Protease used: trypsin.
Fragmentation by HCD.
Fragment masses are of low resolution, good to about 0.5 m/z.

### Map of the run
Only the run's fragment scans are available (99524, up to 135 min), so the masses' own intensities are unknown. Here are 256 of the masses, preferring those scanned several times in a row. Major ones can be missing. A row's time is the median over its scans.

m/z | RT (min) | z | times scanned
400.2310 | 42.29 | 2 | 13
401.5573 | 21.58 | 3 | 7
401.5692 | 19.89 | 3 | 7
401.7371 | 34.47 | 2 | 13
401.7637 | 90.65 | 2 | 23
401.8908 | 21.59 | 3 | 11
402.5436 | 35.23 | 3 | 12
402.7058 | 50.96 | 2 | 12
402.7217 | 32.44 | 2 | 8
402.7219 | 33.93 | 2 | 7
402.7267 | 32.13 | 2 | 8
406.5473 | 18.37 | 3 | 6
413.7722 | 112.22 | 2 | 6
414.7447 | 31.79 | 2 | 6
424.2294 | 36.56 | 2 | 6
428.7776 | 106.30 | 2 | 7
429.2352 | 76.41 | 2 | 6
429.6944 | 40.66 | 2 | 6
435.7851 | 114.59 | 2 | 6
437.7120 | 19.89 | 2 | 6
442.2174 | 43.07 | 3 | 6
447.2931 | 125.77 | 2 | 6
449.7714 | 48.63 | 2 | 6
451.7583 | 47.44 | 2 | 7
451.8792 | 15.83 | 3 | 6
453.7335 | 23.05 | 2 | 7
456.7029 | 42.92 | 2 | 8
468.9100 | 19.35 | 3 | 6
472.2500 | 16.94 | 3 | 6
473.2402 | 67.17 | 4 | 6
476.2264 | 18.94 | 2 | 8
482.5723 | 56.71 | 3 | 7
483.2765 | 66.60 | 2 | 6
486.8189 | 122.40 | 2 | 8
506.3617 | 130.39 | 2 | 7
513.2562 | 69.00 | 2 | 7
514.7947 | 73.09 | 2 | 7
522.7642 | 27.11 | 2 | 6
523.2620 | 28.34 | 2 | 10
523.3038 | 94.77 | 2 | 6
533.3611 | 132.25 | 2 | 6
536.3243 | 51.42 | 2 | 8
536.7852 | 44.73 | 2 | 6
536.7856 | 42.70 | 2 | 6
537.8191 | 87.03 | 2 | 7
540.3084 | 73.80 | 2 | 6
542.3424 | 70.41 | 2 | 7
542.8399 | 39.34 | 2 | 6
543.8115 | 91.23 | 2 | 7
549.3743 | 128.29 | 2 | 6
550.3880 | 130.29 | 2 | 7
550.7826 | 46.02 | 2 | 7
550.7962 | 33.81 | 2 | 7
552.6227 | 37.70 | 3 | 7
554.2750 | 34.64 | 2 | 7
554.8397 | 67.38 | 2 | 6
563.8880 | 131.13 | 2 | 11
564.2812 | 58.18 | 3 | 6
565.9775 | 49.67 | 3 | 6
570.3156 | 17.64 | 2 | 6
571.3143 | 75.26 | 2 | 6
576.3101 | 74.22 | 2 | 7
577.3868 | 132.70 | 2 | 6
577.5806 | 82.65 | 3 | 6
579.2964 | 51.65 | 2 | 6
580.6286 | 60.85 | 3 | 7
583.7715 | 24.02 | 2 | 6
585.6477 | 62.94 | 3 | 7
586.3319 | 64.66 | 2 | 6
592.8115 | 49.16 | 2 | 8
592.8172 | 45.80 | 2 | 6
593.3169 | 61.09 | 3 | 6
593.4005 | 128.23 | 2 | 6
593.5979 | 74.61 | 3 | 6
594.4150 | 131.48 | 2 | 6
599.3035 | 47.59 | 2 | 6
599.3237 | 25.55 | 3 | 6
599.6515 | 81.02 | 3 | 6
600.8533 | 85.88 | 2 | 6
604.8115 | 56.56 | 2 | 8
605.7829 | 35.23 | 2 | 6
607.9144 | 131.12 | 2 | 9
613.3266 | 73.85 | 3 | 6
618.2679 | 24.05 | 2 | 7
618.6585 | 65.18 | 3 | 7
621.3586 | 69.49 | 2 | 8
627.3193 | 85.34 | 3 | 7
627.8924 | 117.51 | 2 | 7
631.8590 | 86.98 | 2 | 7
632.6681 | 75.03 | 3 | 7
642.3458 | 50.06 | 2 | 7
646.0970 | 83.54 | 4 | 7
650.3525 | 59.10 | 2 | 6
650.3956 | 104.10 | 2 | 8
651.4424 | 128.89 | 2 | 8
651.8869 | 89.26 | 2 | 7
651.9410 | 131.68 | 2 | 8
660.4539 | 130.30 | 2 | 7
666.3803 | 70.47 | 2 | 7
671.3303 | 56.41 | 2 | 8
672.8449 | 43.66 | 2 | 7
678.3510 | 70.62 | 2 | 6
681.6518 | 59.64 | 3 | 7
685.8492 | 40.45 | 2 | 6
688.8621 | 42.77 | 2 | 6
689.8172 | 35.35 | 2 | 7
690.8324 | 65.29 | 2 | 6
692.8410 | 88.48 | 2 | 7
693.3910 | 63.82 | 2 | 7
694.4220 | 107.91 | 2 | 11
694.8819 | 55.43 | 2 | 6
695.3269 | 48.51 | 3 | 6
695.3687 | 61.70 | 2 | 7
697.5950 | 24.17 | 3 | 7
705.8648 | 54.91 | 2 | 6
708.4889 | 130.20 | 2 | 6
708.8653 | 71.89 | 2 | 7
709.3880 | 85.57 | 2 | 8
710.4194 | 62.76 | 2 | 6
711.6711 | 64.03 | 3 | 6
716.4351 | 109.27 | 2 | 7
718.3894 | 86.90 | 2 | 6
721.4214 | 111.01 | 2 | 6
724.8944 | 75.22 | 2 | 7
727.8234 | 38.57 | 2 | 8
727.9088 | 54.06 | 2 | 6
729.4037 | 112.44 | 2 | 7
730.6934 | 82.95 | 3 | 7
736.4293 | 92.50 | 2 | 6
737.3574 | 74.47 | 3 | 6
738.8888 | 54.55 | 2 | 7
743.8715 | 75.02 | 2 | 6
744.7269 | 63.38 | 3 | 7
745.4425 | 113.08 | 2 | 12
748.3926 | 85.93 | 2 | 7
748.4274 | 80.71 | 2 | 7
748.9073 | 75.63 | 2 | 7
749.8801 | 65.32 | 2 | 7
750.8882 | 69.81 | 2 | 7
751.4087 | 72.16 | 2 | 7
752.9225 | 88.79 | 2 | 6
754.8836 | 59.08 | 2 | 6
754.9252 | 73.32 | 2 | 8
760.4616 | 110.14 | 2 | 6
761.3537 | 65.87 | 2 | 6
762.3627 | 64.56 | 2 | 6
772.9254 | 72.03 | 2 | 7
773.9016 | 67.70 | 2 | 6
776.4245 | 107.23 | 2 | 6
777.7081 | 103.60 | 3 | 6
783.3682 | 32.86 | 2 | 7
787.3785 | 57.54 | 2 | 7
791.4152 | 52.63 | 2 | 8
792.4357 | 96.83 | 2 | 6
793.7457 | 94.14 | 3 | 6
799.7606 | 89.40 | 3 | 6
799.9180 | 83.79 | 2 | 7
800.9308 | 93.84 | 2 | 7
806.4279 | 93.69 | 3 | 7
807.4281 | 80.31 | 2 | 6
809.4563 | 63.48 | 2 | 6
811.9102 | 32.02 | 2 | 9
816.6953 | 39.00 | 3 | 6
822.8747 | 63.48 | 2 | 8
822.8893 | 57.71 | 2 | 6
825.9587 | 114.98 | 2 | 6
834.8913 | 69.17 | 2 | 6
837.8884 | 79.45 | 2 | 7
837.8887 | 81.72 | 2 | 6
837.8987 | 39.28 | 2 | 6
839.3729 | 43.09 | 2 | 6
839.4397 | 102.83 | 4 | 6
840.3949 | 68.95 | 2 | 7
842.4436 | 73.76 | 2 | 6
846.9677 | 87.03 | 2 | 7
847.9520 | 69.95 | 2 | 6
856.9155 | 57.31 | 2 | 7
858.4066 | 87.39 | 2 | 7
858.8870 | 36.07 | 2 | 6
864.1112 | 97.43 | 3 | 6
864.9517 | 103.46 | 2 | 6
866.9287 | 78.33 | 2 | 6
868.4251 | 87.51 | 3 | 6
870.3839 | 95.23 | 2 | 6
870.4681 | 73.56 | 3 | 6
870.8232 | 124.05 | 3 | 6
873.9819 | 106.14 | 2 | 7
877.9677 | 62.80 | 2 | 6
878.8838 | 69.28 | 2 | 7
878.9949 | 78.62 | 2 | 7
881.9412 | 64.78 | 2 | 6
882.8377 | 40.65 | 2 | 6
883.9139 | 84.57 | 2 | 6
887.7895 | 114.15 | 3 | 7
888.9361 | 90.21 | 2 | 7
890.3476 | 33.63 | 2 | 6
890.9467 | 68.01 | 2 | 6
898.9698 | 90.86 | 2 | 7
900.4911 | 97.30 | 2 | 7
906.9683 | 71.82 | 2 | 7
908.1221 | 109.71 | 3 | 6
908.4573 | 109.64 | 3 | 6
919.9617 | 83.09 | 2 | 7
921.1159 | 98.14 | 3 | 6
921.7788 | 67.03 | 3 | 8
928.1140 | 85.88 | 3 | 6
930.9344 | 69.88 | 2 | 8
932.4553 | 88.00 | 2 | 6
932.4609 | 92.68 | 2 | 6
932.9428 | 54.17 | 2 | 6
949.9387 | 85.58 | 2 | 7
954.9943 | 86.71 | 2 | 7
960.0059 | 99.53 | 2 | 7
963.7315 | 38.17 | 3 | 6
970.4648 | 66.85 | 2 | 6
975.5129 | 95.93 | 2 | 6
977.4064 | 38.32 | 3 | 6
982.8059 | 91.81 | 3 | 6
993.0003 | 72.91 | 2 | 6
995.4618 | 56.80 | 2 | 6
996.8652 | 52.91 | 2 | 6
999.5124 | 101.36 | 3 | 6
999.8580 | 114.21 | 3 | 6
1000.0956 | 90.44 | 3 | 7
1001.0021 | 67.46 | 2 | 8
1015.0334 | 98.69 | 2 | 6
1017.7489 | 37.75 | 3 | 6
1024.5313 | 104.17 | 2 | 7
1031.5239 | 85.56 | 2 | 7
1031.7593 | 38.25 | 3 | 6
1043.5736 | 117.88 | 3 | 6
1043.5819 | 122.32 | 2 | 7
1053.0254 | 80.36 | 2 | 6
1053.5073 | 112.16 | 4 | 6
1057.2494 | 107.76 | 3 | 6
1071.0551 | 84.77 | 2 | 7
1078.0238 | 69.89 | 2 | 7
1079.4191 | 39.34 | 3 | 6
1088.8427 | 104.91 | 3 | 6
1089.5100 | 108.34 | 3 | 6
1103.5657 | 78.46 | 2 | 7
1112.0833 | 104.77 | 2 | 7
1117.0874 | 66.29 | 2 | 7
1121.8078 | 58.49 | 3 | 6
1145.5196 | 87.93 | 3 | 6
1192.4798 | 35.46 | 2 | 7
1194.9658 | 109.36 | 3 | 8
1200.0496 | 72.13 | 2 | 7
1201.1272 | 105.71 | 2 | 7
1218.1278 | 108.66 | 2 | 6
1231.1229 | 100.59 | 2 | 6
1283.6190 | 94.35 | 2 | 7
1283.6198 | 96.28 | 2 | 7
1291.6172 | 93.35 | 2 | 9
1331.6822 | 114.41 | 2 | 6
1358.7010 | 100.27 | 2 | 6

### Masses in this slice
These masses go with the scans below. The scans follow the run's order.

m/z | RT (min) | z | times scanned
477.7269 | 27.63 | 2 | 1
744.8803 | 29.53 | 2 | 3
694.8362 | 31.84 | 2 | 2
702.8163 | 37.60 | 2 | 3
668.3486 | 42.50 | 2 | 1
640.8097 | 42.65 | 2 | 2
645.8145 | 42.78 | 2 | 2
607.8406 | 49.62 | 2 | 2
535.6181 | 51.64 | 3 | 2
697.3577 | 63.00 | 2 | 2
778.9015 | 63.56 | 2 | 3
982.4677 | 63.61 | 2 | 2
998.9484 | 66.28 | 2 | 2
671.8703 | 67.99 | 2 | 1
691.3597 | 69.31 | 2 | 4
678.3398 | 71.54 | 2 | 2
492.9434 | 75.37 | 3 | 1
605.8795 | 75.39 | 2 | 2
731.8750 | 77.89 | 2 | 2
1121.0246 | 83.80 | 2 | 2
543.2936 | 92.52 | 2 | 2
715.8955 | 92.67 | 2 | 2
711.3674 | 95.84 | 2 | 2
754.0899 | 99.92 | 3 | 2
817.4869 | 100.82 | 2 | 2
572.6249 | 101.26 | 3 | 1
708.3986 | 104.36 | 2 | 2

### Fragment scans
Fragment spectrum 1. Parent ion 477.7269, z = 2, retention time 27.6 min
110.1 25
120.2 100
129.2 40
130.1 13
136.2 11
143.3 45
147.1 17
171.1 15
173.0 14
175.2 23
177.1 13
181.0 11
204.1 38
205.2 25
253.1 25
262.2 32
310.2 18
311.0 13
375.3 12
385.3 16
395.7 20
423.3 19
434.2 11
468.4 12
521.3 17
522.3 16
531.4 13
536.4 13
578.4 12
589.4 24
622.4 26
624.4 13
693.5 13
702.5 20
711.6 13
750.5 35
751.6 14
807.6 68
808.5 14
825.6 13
Best match: FGGATSQMR [confident, 99%]
Marked peaks:
175.2: y1
177.1: a2
205.2: b2
262.2: b3
434.2: y3 or b5
521.3: b6 or y4
622.4: y5
693.5: y6
750.5: y7
751.6: y7 isotope
807.6: y8
808.5: y8 isotope

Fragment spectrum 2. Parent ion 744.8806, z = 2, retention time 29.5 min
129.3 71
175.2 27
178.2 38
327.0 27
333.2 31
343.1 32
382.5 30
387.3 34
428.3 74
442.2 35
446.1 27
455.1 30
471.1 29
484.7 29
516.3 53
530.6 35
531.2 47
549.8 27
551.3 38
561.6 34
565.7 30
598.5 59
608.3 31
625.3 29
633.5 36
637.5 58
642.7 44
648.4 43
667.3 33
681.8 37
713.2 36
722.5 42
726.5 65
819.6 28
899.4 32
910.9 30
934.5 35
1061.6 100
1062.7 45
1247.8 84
Best match: LKDAPAGSDTALDSK [tentative, 60%]
Marked peaks:
129.3: y1-18
428.3: b4
531.2: y11^2+
722.5: b8-18
819.6: y8-17
1061.6: y11
1062.7: y11 isotope
1247.8: y13

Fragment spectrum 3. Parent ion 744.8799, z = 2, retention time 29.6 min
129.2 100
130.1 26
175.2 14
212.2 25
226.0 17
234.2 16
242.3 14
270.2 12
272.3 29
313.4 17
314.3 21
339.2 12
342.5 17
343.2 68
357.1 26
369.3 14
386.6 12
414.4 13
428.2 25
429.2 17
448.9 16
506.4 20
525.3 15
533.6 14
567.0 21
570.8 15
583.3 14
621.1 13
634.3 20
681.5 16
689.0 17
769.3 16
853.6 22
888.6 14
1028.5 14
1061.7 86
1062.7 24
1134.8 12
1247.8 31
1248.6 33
Best match: LKDAPAGSDTALDSK [confident, 99%]
Marked peaks:
129.2: y1-18
234.2: y2
242.3: b2
339.2: b3-18
357.1: b3
428.2: b4
525.3: b5
567.0: y12^2+
570.8: b12^2+
634.3: y6
1061.7: y11
1062.7: y11 isotope
1247.8: y13

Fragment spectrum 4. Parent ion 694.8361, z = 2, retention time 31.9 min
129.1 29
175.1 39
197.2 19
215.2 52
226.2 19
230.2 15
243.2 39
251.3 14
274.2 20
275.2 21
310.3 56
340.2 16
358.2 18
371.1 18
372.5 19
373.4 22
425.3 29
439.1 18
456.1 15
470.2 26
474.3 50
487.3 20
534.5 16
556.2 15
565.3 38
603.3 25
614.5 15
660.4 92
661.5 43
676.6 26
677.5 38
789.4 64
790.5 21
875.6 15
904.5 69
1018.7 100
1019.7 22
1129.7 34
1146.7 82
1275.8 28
Best match: IEQNDEGETVVR [confident, 99%]
Marked peaks:
175.1: y1
215.2: a2
243.2: b2
274.2: y2
371.1: b3
373.4: y3
474.3: y4
603.3: y5
660.4: y6
661.5: y6 isotope
789.4: y7
790.5: y7 isotope
904.5: y8
1018.7: y9
1019.7: y9 isotope
1146.7: y10
1275.8: y11

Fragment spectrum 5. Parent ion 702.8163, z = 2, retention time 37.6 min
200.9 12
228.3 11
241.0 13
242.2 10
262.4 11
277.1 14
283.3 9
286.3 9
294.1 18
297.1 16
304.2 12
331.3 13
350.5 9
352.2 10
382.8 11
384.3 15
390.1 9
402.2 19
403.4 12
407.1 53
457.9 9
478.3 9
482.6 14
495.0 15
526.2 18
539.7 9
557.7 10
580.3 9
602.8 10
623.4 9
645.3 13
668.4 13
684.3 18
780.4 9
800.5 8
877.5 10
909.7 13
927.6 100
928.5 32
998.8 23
Best match: no reliable match

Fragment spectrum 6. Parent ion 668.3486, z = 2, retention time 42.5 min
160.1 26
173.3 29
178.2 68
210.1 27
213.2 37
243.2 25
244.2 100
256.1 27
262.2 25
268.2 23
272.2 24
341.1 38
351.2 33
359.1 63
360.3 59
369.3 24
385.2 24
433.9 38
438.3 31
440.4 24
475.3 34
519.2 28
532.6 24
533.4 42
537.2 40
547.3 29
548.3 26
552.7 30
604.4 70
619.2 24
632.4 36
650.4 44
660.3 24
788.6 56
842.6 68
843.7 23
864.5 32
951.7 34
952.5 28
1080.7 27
Best match: AAIEYAIEN[+0.9840]GRK [confident, 98%]
Marked peaks:
256.1: b3
385.2: b4
475.3: y4
548.3: b5
604.4: y5
788.6: y7
951.7: y8
1080.7: y9

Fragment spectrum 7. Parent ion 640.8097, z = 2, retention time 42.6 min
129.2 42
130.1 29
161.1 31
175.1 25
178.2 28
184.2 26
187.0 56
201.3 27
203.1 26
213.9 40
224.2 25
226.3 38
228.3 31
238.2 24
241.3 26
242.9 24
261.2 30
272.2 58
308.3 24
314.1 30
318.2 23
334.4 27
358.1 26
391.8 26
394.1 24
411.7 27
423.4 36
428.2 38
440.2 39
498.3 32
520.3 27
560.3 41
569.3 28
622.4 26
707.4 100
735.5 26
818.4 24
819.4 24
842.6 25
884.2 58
Best match: TSEQQFDALNK [fairly confident, 90%]
Marked peaks:
129.2: y1-18
161.1: a2
261.2: y2
318.2: b3
428.2: b4-18
560.3: y5
707.4: y6
818.4: b7-18 or y7-17
819.4: b7-17

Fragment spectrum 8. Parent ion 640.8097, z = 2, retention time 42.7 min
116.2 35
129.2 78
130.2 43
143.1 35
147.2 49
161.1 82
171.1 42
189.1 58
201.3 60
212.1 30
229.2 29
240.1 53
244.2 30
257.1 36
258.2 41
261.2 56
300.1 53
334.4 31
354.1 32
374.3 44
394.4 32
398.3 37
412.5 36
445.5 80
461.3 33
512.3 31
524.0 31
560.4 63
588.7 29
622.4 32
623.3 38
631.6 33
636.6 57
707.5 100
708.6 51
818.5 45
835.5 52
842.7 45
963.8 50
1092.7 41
Same precursor as scan 7 and at about the same time. Shared peaks include scan 7's y2, y5 and y6.
Best match: TSEQQFDALNK [confident, 99%]
Marked peaks:
129.2: y1-18
147.2: y1
161.1: a2
171.1: b2-18
189.1: b2
261.2: y2
374.3: y3
445.5: y4
560.4: y5
707.5: y6
708.6: y6 isotope
835.5: y7
963.8: y8
1092.7: y9

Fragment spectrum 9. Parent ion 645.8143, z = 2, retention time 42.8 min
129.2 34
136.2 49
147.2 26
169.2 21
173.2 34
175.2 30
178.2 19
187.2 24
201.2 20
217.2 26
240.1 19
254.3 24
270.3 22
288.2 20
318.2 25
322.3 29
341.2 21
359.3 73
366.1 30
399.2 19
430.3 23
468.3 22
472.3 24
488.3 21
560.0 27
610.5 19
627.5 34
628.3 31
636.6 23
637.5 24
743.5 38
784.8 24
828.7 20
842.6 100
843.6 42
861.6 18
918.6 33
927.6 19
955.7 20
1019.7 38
Best match: RPVDMSGPEFR [fairly confident, 95%]
Marked peaks:
129.2: a1
175.2: y1
254.3: b2
322.3: y2
468.3: b4
743.5: b7

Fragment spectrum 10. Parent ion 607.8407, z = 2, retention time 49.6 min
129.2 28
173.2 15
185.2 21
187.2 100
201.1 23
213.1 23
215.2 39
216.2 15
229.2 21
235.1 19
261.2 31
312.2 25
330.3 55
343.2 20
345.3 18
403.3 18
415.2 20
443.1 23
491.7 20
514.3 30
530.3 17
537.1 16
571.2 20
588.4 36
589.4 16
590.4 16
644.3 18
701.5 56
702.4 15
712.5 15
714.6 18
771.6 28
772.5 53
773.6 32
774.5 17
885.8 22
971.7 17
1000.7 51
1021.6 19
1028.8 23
Best match: LTDLALNNVNK [confident, 99%]
Marked peaks:
129.2: y1-18
187.2: a2
215.2: b2
261.2: y2
312.2: b3-18
330.3: b3
514.3: b5
588.4: y5
589.4: y5 isotope
701.5: y6
702.4: y6 isotope
772.5: y7
773.6: y7 isotope
1000.7: y9

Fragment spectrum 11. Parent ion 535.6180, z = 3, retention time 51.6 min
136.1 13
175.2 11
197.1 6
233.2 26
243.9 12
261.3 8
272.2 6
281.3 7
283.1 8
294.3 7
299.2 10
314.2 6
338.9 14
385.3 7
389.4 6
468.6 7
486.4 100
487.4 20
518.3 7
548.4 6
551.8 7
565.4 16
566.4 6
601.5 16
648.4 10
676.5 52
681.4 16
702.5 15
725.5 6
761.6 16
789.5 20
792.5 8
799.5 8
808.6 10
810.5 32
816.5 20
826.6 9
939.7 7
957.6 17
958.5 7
Best match: IRDYQLNTDPTLR [confident, 99%]
Marked peaks:
136.1: Y immonium
175.2: y1
243.9: y4^2+
338.9: b5^2+
385.3: b3
389.4: y3
486.4: y4
487.4: y4 isotope
548.4: b4
601.5: y5
648.4: a5
676.5: b5
702.5: y6
761.6: a6
789.5: b6
799.5: y7-17
816.5: y7

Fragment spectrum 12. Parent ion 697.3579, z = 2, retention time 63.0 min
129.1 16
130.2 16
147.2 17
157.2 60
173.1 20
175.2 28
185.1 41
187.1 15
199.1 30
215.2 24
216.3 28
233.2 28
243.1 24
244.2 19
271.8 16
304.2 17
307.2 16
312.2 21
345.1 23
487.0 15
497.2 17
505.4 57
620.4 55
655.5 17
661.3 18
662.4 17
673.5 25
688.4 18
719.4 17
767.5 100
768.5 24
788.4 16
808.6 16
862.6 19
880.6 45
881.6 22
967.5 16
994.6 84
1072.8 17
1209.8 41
Best match: ALSQNLFDTTQR [confident, 99%]
Marked peaks:
157.2: a2
175.2: y1
185.1: b2
505.4: y4
620.4: y5
688.4: precursor-18^2+
767.5: y6
768.5: y6 isotope
862.6: y7-18
880.6: y7
881.6: y7 isotope
994.6: y8
1209.8: y10

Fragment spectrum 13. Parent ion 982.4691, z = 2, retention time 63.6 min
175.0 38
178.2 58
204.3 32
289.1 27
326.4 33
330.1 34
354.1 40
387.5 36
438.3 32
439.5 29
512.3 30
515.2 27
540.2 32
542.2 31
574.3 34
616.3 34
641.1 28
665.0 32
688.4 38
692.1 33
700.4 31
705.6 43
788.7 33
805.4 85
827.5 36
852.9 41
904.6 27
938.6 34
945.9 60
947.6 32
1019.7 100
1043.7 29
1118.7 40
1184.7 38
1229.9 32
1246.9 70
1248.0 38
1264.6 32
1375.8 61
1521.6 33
Best match: ELEAM[+15.9949]GAQVTIEEDGTVR [fairly confident, 90%]
Marked peaks:
175.0: y1
700.4: b7-18
805.4: y7
1019.7: y9
1118.7: y10
1246.9: y11
1248.0: y11 isotope
1521.6: y14

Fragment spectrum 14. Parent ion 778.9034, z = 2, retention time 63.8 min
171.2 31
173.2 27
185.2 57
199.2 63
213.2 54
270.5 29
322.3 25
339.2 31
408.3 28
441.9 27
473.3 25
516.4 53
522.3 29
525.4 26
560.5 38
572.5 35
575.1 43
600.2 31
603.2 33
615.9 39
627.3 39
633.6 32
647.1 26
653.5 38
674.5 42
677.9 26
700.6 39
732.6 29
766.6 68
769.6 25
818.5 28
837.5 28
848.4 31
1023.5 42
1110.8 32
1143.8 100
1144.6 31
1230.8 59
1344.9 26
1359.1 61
Best match: VVFTSSVALSSATC[+57.0215]K [confident, 99%]
Marked peaks:
171.2: a2
199.2: b2
408.3: y3
516.4: b5-18
653.5: y6
766.6: y7
837.5: y8
1023.5: y10
1110.8: y11
1359.1: y13

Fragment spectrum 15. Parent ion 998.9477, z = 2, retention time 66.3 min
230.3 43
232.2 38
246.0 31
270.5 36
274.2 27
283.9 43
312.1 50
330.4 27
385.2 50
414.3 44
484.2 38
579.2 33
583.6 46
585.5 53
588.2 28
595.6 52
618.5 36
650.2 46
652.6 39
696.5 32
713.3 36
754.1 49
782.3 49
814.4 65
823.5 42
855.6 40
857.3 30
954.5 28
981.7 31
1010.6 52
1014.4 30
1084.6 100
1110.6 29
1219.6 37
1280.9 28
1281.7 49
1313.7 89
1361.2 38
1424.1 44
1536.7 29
Best match: VPSGLDDGGDPAGYTEYAGR [fairly confident, 90%]
Marked peaks:
232.2: y2
595.6: y5
696.5: y6
857.3: y17^2+
1010.6: b11
1084.6: y10
1110.6: a13
1313.7: y13

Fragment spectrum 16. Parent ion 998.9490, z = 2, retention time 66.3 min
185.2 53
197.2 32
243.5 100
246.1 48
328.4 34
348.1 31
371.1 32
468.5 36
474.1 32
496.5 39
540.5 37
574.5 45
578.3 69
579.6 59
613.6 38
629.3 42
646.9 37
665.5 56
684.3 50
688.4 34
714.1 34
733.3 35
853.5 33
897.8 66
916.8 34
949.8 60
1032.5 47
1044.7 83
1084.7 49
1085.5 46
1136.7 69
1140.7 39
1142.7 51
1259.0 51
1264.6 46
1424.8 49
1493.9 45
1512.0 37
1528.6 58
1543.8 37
Best match: VPSGLDDGGDPAGYTEYAGR [fairly confident, 90%]
Marked peaks:
197.2: b2
684.3: b7
949.8: y19^2+
1084.7: y10
1543.8: y15

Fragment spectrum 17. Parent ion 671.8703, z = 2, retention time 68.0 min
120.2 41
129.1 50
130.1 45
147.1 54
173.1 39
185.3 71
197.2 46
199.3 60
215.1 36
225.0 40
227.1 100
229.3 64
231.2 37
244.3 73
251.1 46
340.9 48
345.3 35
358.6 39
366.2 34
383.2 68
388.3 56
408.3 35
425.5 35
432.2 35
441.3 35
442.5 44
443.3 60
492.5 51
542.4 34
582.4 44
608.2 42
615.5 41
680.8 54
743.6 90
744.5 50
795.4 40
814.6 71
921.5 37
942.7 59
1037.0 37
Best match: ELGTQAELLAAAR [leaning, 80%]
Marked peaks:
215.1: a2
388.3: y4
743.6: y7
744.5: y7 isotope
814.6: y8
942.7: y9

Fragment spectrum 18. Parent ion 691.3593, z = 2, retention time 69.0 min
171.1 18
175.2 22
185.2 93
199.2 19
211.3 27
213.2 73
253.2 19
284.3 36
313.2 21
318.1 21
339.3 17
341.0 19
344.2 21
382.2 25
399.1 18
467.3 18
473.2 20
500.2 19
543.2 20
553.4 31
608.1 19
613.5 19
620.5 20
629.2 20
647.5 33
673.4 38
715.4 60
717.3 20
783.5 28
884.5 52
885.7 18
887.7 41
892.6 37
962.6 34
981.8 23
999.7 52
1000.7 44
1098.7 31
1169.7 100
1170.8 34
Best match: LVAVDTYSNFPR [confident, 99%]
Marked peaks:
175.2: y1
185.2: a2
213.2: b2
284.3: b3
500.2: y8^2+
620.5: y5
783.5: y6
884.5: y7
885.7: y7 isotope
999.7: y8
1098.7: y9
1169.7: y10
1170.8: y10 isotope

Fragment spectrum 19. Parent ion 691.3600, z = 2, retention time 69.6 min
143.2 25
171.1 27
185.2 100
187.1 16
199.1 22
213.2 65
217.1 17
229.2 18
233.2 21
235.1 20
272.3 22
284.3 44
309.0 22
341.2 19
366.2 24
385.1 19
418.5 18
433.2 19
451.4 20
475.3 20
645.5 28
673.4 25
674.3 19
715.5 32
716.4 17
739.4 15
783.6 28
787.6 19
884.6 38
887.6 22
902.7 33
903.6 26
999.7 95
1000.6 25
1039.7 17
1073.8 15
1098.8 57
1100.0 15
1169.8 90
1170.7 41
Same precursor as scan 18. Shared peaks include that scan's b2, b3, y6, y7, y8, y9 and y10.
Best match: LVAVDTYSNFPR [confident, 99%]
Marked peaks:
185.2: a2
213.2: b2
272.3: y2
284.3: b3
783.6: y6
884.6: y7
999.7: y8
1000.6: y8 isotope
1098.8: y9
1169.8: y10
1170.7: y10 isotope

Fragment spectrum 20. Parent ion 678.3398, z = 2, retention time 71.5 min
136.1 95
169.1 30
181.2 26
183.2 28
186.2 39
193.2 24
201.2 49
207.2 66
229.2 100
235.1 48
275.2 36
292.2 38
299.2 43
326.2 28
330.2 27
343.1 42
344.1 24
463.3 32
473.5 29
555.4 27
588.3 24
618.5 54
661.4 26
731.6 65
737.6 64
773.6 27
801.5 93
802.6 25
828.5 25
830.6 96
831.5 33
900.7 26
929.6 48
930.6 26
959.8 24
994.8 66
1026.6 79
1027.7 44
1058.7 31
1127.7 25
Best match: IDTPVEIDYYK [confident, 99%]
Marked peaks:
136.1: Y immonium
201.2: a2
229.2: b2
292.2: y2-18
330.2: b3
473.5: y3
555.4: y9-18^2+
588.3: y4
830.6: y6
831.5: y6 isotope
929.6: y7
930.6: y7 isotope
1026.6: y8
1027.7: y8 isotope
1127.7: y9

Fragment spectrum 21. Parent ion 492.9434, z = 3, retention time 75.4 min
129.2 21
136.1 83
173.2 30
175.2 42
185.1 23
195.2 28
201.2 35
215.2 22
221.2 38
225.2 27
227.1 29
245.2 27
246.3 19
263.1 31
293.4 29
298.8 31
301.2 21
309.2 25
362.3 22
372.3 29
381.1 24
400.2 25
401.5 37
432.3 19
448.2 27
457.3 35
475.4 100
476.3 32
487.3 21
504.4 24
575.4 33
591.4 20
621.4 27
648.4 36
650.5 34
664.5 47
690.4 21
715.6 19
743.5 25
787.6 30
Best match: SRQELELGYIIR [confident, 99%]
Marked peaks:
136.1: Y immonium
175.2: y1
227.1: b2-17
372.3: b3 or b6^2+
401.5: y3
432.3: y7^2+
457.3: b8^2+
487.3: precursor-18^3+
621.4: y5
743.5: b6

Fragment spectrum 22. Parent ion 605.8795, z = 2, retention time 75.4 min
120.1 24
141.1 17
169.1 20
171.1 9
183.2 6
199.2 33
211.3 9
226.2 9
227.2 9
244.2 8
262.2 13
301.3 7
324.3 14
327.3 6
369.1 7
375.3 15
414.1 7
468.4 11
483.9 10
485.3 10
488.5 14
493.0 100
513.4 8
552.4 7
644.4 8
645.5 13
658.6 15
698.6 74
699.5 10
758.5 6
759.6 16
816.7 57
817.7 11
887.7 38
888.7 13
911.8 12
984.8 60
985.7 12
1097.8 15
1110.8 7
Best match: LIPAGTGLLTVR [confident, 99%]
Marked peaks:
199.2: a2
324.3: b3
375.3: y3
483.9: y10-18^2+
488.5: y4
493.0: y10^2+
658.6: y6
759.6: y7
816.7: y8
817.7: y8 isotope
887.7: y9
888.7: y9 isotope
984.8: y10
985.7: y10 isotope
1097.8: y11

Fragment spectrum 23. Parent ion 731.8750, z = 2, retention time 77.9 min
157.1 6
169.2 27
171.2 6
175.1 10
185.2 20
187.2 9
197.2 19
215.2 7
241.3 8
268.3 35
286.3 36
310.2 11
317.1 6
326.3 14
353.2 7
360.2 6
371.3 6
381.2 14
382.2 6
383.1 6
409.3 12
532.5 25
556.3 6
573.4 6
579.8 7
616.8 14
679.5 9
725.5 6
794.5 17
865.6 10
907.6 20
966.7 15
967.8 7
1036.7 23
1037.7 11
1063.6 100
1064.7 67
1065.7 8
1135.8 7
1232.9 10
Best match: ETPVELDFSQVAK [confident, 99%]
Marked peaks:
310.2: b3-18
409.3: b4-18
532.5: y5
556.3: b5
616.8: y11^2+
679.5: y6
794.5: y7
907.6: y8
1036.7: y9
1037.7: y9 isotope
1135.8: y10
1232.9: y11

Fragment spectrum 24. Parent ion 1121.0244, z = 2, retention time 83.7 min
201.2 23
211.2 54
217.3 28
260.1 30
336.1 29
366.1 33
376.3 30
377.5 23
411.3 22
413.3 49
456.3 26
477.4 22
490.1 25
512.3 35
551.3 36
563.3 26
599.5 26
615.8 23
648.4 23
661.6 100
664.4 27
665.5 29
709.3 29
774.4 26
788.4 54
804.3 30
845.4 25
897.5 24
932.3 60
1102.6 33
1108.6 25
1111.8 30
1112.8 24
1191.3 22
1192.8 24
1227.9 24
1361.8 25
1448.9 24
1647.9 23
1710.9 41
Best match: not identified

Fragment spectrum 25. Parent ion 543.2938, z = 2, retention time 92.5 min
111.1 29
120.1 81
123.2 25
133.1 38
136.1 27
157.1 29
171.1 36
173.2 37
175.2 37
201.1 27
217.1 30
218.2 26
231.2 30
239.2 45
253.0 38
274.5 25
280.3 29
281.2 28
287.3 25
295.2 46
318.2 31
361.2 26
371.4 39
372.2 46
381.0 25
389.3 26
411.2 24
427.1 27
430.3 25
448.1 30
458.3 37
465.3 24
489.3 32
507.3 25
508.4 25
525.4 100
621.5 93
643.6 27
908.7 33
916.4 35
Best match: LGFM[+15.9949]SLFVR [confident, 98%]
Marked peaks:
120.1: F immonium
157.1: y1-18
171.1: b2
175.2: y1
318.2: b3
458.3: y7^2+
465.3: b4
621.5: y5

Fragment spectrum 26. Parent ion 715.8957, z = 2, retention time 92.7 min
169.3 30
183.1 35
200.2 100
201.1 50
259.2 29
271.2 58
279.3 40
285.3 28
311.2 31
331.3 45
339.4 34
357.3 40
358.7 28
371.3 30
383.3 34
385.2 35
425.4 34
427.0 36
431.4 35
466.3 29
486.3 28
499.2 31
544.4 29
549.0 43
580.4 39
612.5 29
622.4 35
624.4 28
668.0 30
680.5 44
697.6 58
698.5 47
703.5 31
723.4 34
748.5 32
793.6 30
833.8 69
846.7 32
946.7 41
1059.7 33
Best match: AQATLLSTLENAAK [fairly confident, 90%]
Marked peaks:
200.2: b2
271.2: b3
385.2: y4-18
580.4: b6-18
680.5: y13^2+
946.7: y9
1059.7: y10

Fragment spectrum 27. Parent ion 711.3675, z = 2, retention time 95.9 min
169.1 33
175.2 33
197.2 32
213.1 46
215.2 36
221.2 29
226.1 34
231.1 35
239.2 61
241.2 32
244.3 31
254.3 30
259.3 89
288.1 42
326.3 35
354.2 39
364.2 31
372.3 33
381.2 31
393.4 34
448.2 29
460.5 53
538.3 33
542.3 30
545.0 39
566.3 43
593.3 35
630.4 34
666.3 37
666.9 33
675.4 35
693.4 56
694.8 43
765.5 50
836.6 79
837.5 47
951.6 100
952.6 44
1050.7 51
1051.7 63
Best match: EEIVDAVQSYLR [confident, 99%]
Marked peaks:
175.2: y1
231.1: a2
241.2: b2-18
259.3: b2
288.1: y2
354.2: b3-18
372.3: b3
538.3: y4
666.3: y5
765.5: y6
836.6: y7
837.5: y7 isotope
951.6: y8
952.6: y8 isotope
1050.7: y9

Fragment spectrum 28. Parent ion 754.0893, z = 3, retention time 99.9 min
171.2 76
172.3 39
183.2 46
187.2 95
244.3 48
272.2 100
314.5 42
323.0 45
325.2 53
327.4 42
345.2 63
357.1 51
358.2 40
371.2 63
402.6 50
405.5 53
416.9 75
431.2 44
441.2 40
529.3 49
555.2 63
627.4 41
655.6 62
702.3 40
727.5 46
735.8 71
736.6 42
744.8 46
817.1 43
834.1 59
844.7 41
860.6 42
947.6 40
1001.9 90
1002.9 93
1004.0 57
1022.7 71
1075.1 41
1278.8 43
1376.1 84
Best match: VDGVVVSTKPLSYAGTLIDGIR [fairly confident, 90%]
Marked peaks:
187.2: a2
244.3: a3
272.2: b3
345.2: y3
371.2: b4
844.7: b17^2+ or y8
1278.8: y12

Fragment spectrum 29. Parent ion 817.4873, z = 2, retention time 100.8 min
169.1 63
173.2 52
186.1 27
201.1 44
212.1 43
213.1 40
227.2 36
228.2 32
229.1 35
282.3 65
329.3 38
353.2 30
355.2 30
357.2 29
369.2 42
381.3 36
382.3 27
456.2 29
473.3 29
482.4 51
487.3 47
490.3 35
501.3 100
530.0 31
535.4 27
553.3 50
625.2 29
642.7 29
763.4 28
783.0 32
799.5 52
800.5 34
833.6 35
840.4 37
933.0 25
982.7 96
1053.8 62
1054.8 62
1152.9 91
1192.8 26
Best match: VTPAIVAPTALVPWAK [fairly confident, 90%]
Marked peaks:
173.2: a2
201.1: b2
369.2: b4
482.4: b5
501.3: y4
982.7: y9
1053.8: y10
1152.9: y11

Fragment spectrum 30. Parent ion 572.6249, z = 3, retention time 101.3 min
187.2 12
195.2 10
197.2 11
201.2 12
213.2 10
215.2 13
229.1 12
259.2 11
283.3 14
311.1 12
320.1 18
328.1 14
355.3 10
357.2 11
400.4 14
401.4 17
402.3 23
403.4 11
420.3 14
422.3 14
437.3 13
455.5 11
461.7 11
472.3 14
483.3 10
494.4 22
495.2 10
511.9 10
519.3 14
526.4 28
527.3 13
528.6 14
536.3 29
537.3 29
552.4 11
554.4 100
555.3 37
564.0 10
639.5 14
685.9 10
Best match: ITTVQ[+0.9840]AAIDYINGHQA [doubtful, 30%]; or ITTVQAAIDYIN[+0.9840]GHQA [doubtful, 15%]
Marked peaks (first sequence):
187.2: a2
215.2: b2
355.3: y3
400.4: b8^2+
526.4: y5 or b5-18
639.5: y6

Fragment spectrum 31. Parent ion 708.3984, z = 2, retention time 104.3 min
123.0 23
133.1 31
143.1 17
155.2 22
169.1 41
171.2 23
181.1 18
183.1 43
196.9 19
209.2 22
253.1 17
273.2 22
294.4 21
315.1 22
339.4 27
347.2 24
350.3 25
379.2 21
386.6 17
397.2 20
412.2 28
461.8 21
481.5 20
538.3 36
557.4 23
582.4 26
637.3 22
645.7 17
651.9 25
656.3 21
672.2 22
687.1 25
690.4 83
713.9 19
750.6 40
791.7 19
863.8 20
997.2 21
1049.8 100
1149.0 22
Best match: LGPVGELLVFESR [confident, 99%]
Marked peaks:
143.1: a2
171.2: b2
339.4: a4
538.3: y4
637.3: y5
750.6: y6
863.8: y7
1049.8: y9

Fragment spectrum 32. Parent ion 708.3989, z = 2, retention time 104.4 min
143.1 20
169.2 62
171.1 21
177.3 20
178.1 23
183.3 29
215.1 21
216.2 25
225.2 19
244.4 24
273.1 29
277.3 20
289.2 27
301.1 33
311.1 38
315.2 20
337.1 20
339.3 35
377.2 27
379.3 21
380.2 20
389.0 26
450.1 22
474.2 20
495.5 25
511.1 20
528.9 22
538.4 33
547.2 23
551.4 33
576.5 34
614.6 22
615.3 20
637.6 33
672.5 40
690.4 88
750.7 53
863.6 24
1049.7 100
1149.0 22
Same precursor as scan 31 and at about the same time. Recurring here: scan 31's b2, y4, y5, y6, y7 and y9.
Best match: LGPVGELLVFESR [confident, 99%]
Marked peaks:
143.1: a2
171.1: b2
244.4: y2-18
538.4: y4
614.6: y11-18^2+
637.6: y5
750.7: y6
863.6: y7
1049.7: y9
1149.0: y10

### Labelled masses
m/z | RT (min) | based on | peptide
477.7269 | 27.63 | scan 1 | FGGATSQMR
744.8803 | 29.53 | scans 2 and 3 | LKDAPAGSDTALDSK
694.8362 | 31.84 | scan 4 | IEQNDEGETVVR
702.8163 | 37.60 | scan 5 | unknown
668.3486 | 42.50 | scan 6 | AAIEYAIEN[+0.9840]GRK
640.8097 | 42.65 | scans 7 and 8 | TSEQQFDALNK
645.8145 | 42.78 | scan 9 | RPVDMSGPEFR
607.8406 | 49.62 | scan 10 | LTDLALNNVNK
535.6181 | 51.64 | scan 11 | IRDYQLNTDPTLR
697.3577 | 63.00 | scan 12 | ALSQNLFDTTQR
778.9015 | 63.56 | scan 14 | VVFTSSVALSSATC[+57.0215]K
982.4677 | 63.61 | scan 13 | ELEAM[+15.9949]GAQVTIEEDGTVR
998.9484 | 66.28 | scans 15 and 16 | VPSGLDDGGDPAGYTEYAGR
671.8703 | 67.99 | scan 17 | ELGTQAELLAAAR (uncertain)
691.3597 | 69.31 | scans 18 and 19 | LVAVDTYSNFPR
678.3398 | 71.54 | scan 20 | IDTPVEIDYYK
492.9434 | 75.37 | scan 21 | SRQELELGYIIR
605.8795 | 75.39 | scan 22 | LIPAGTGLLTVR
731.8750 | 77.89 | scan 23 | ETPVELDFSQVAK
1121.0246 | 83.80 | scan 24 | unknown
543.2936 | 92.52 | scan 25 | LGFM[+15.9949]SLFVR
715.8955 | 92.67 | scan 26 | AQATLLSTLENAAK
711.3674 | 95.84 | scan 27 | EEIVDAVQSYLR
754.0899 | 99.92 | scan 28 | VDGVVVSTKPLSYAGTLIDGIR
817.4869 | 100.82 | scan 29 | VTPAIVAPTALVPWAK
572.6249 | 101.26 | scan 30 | ITTVQ[+0.9840]AAIDYINGHQA (only a guess)
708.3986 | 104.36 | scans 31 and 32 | LGPVGELLVFESR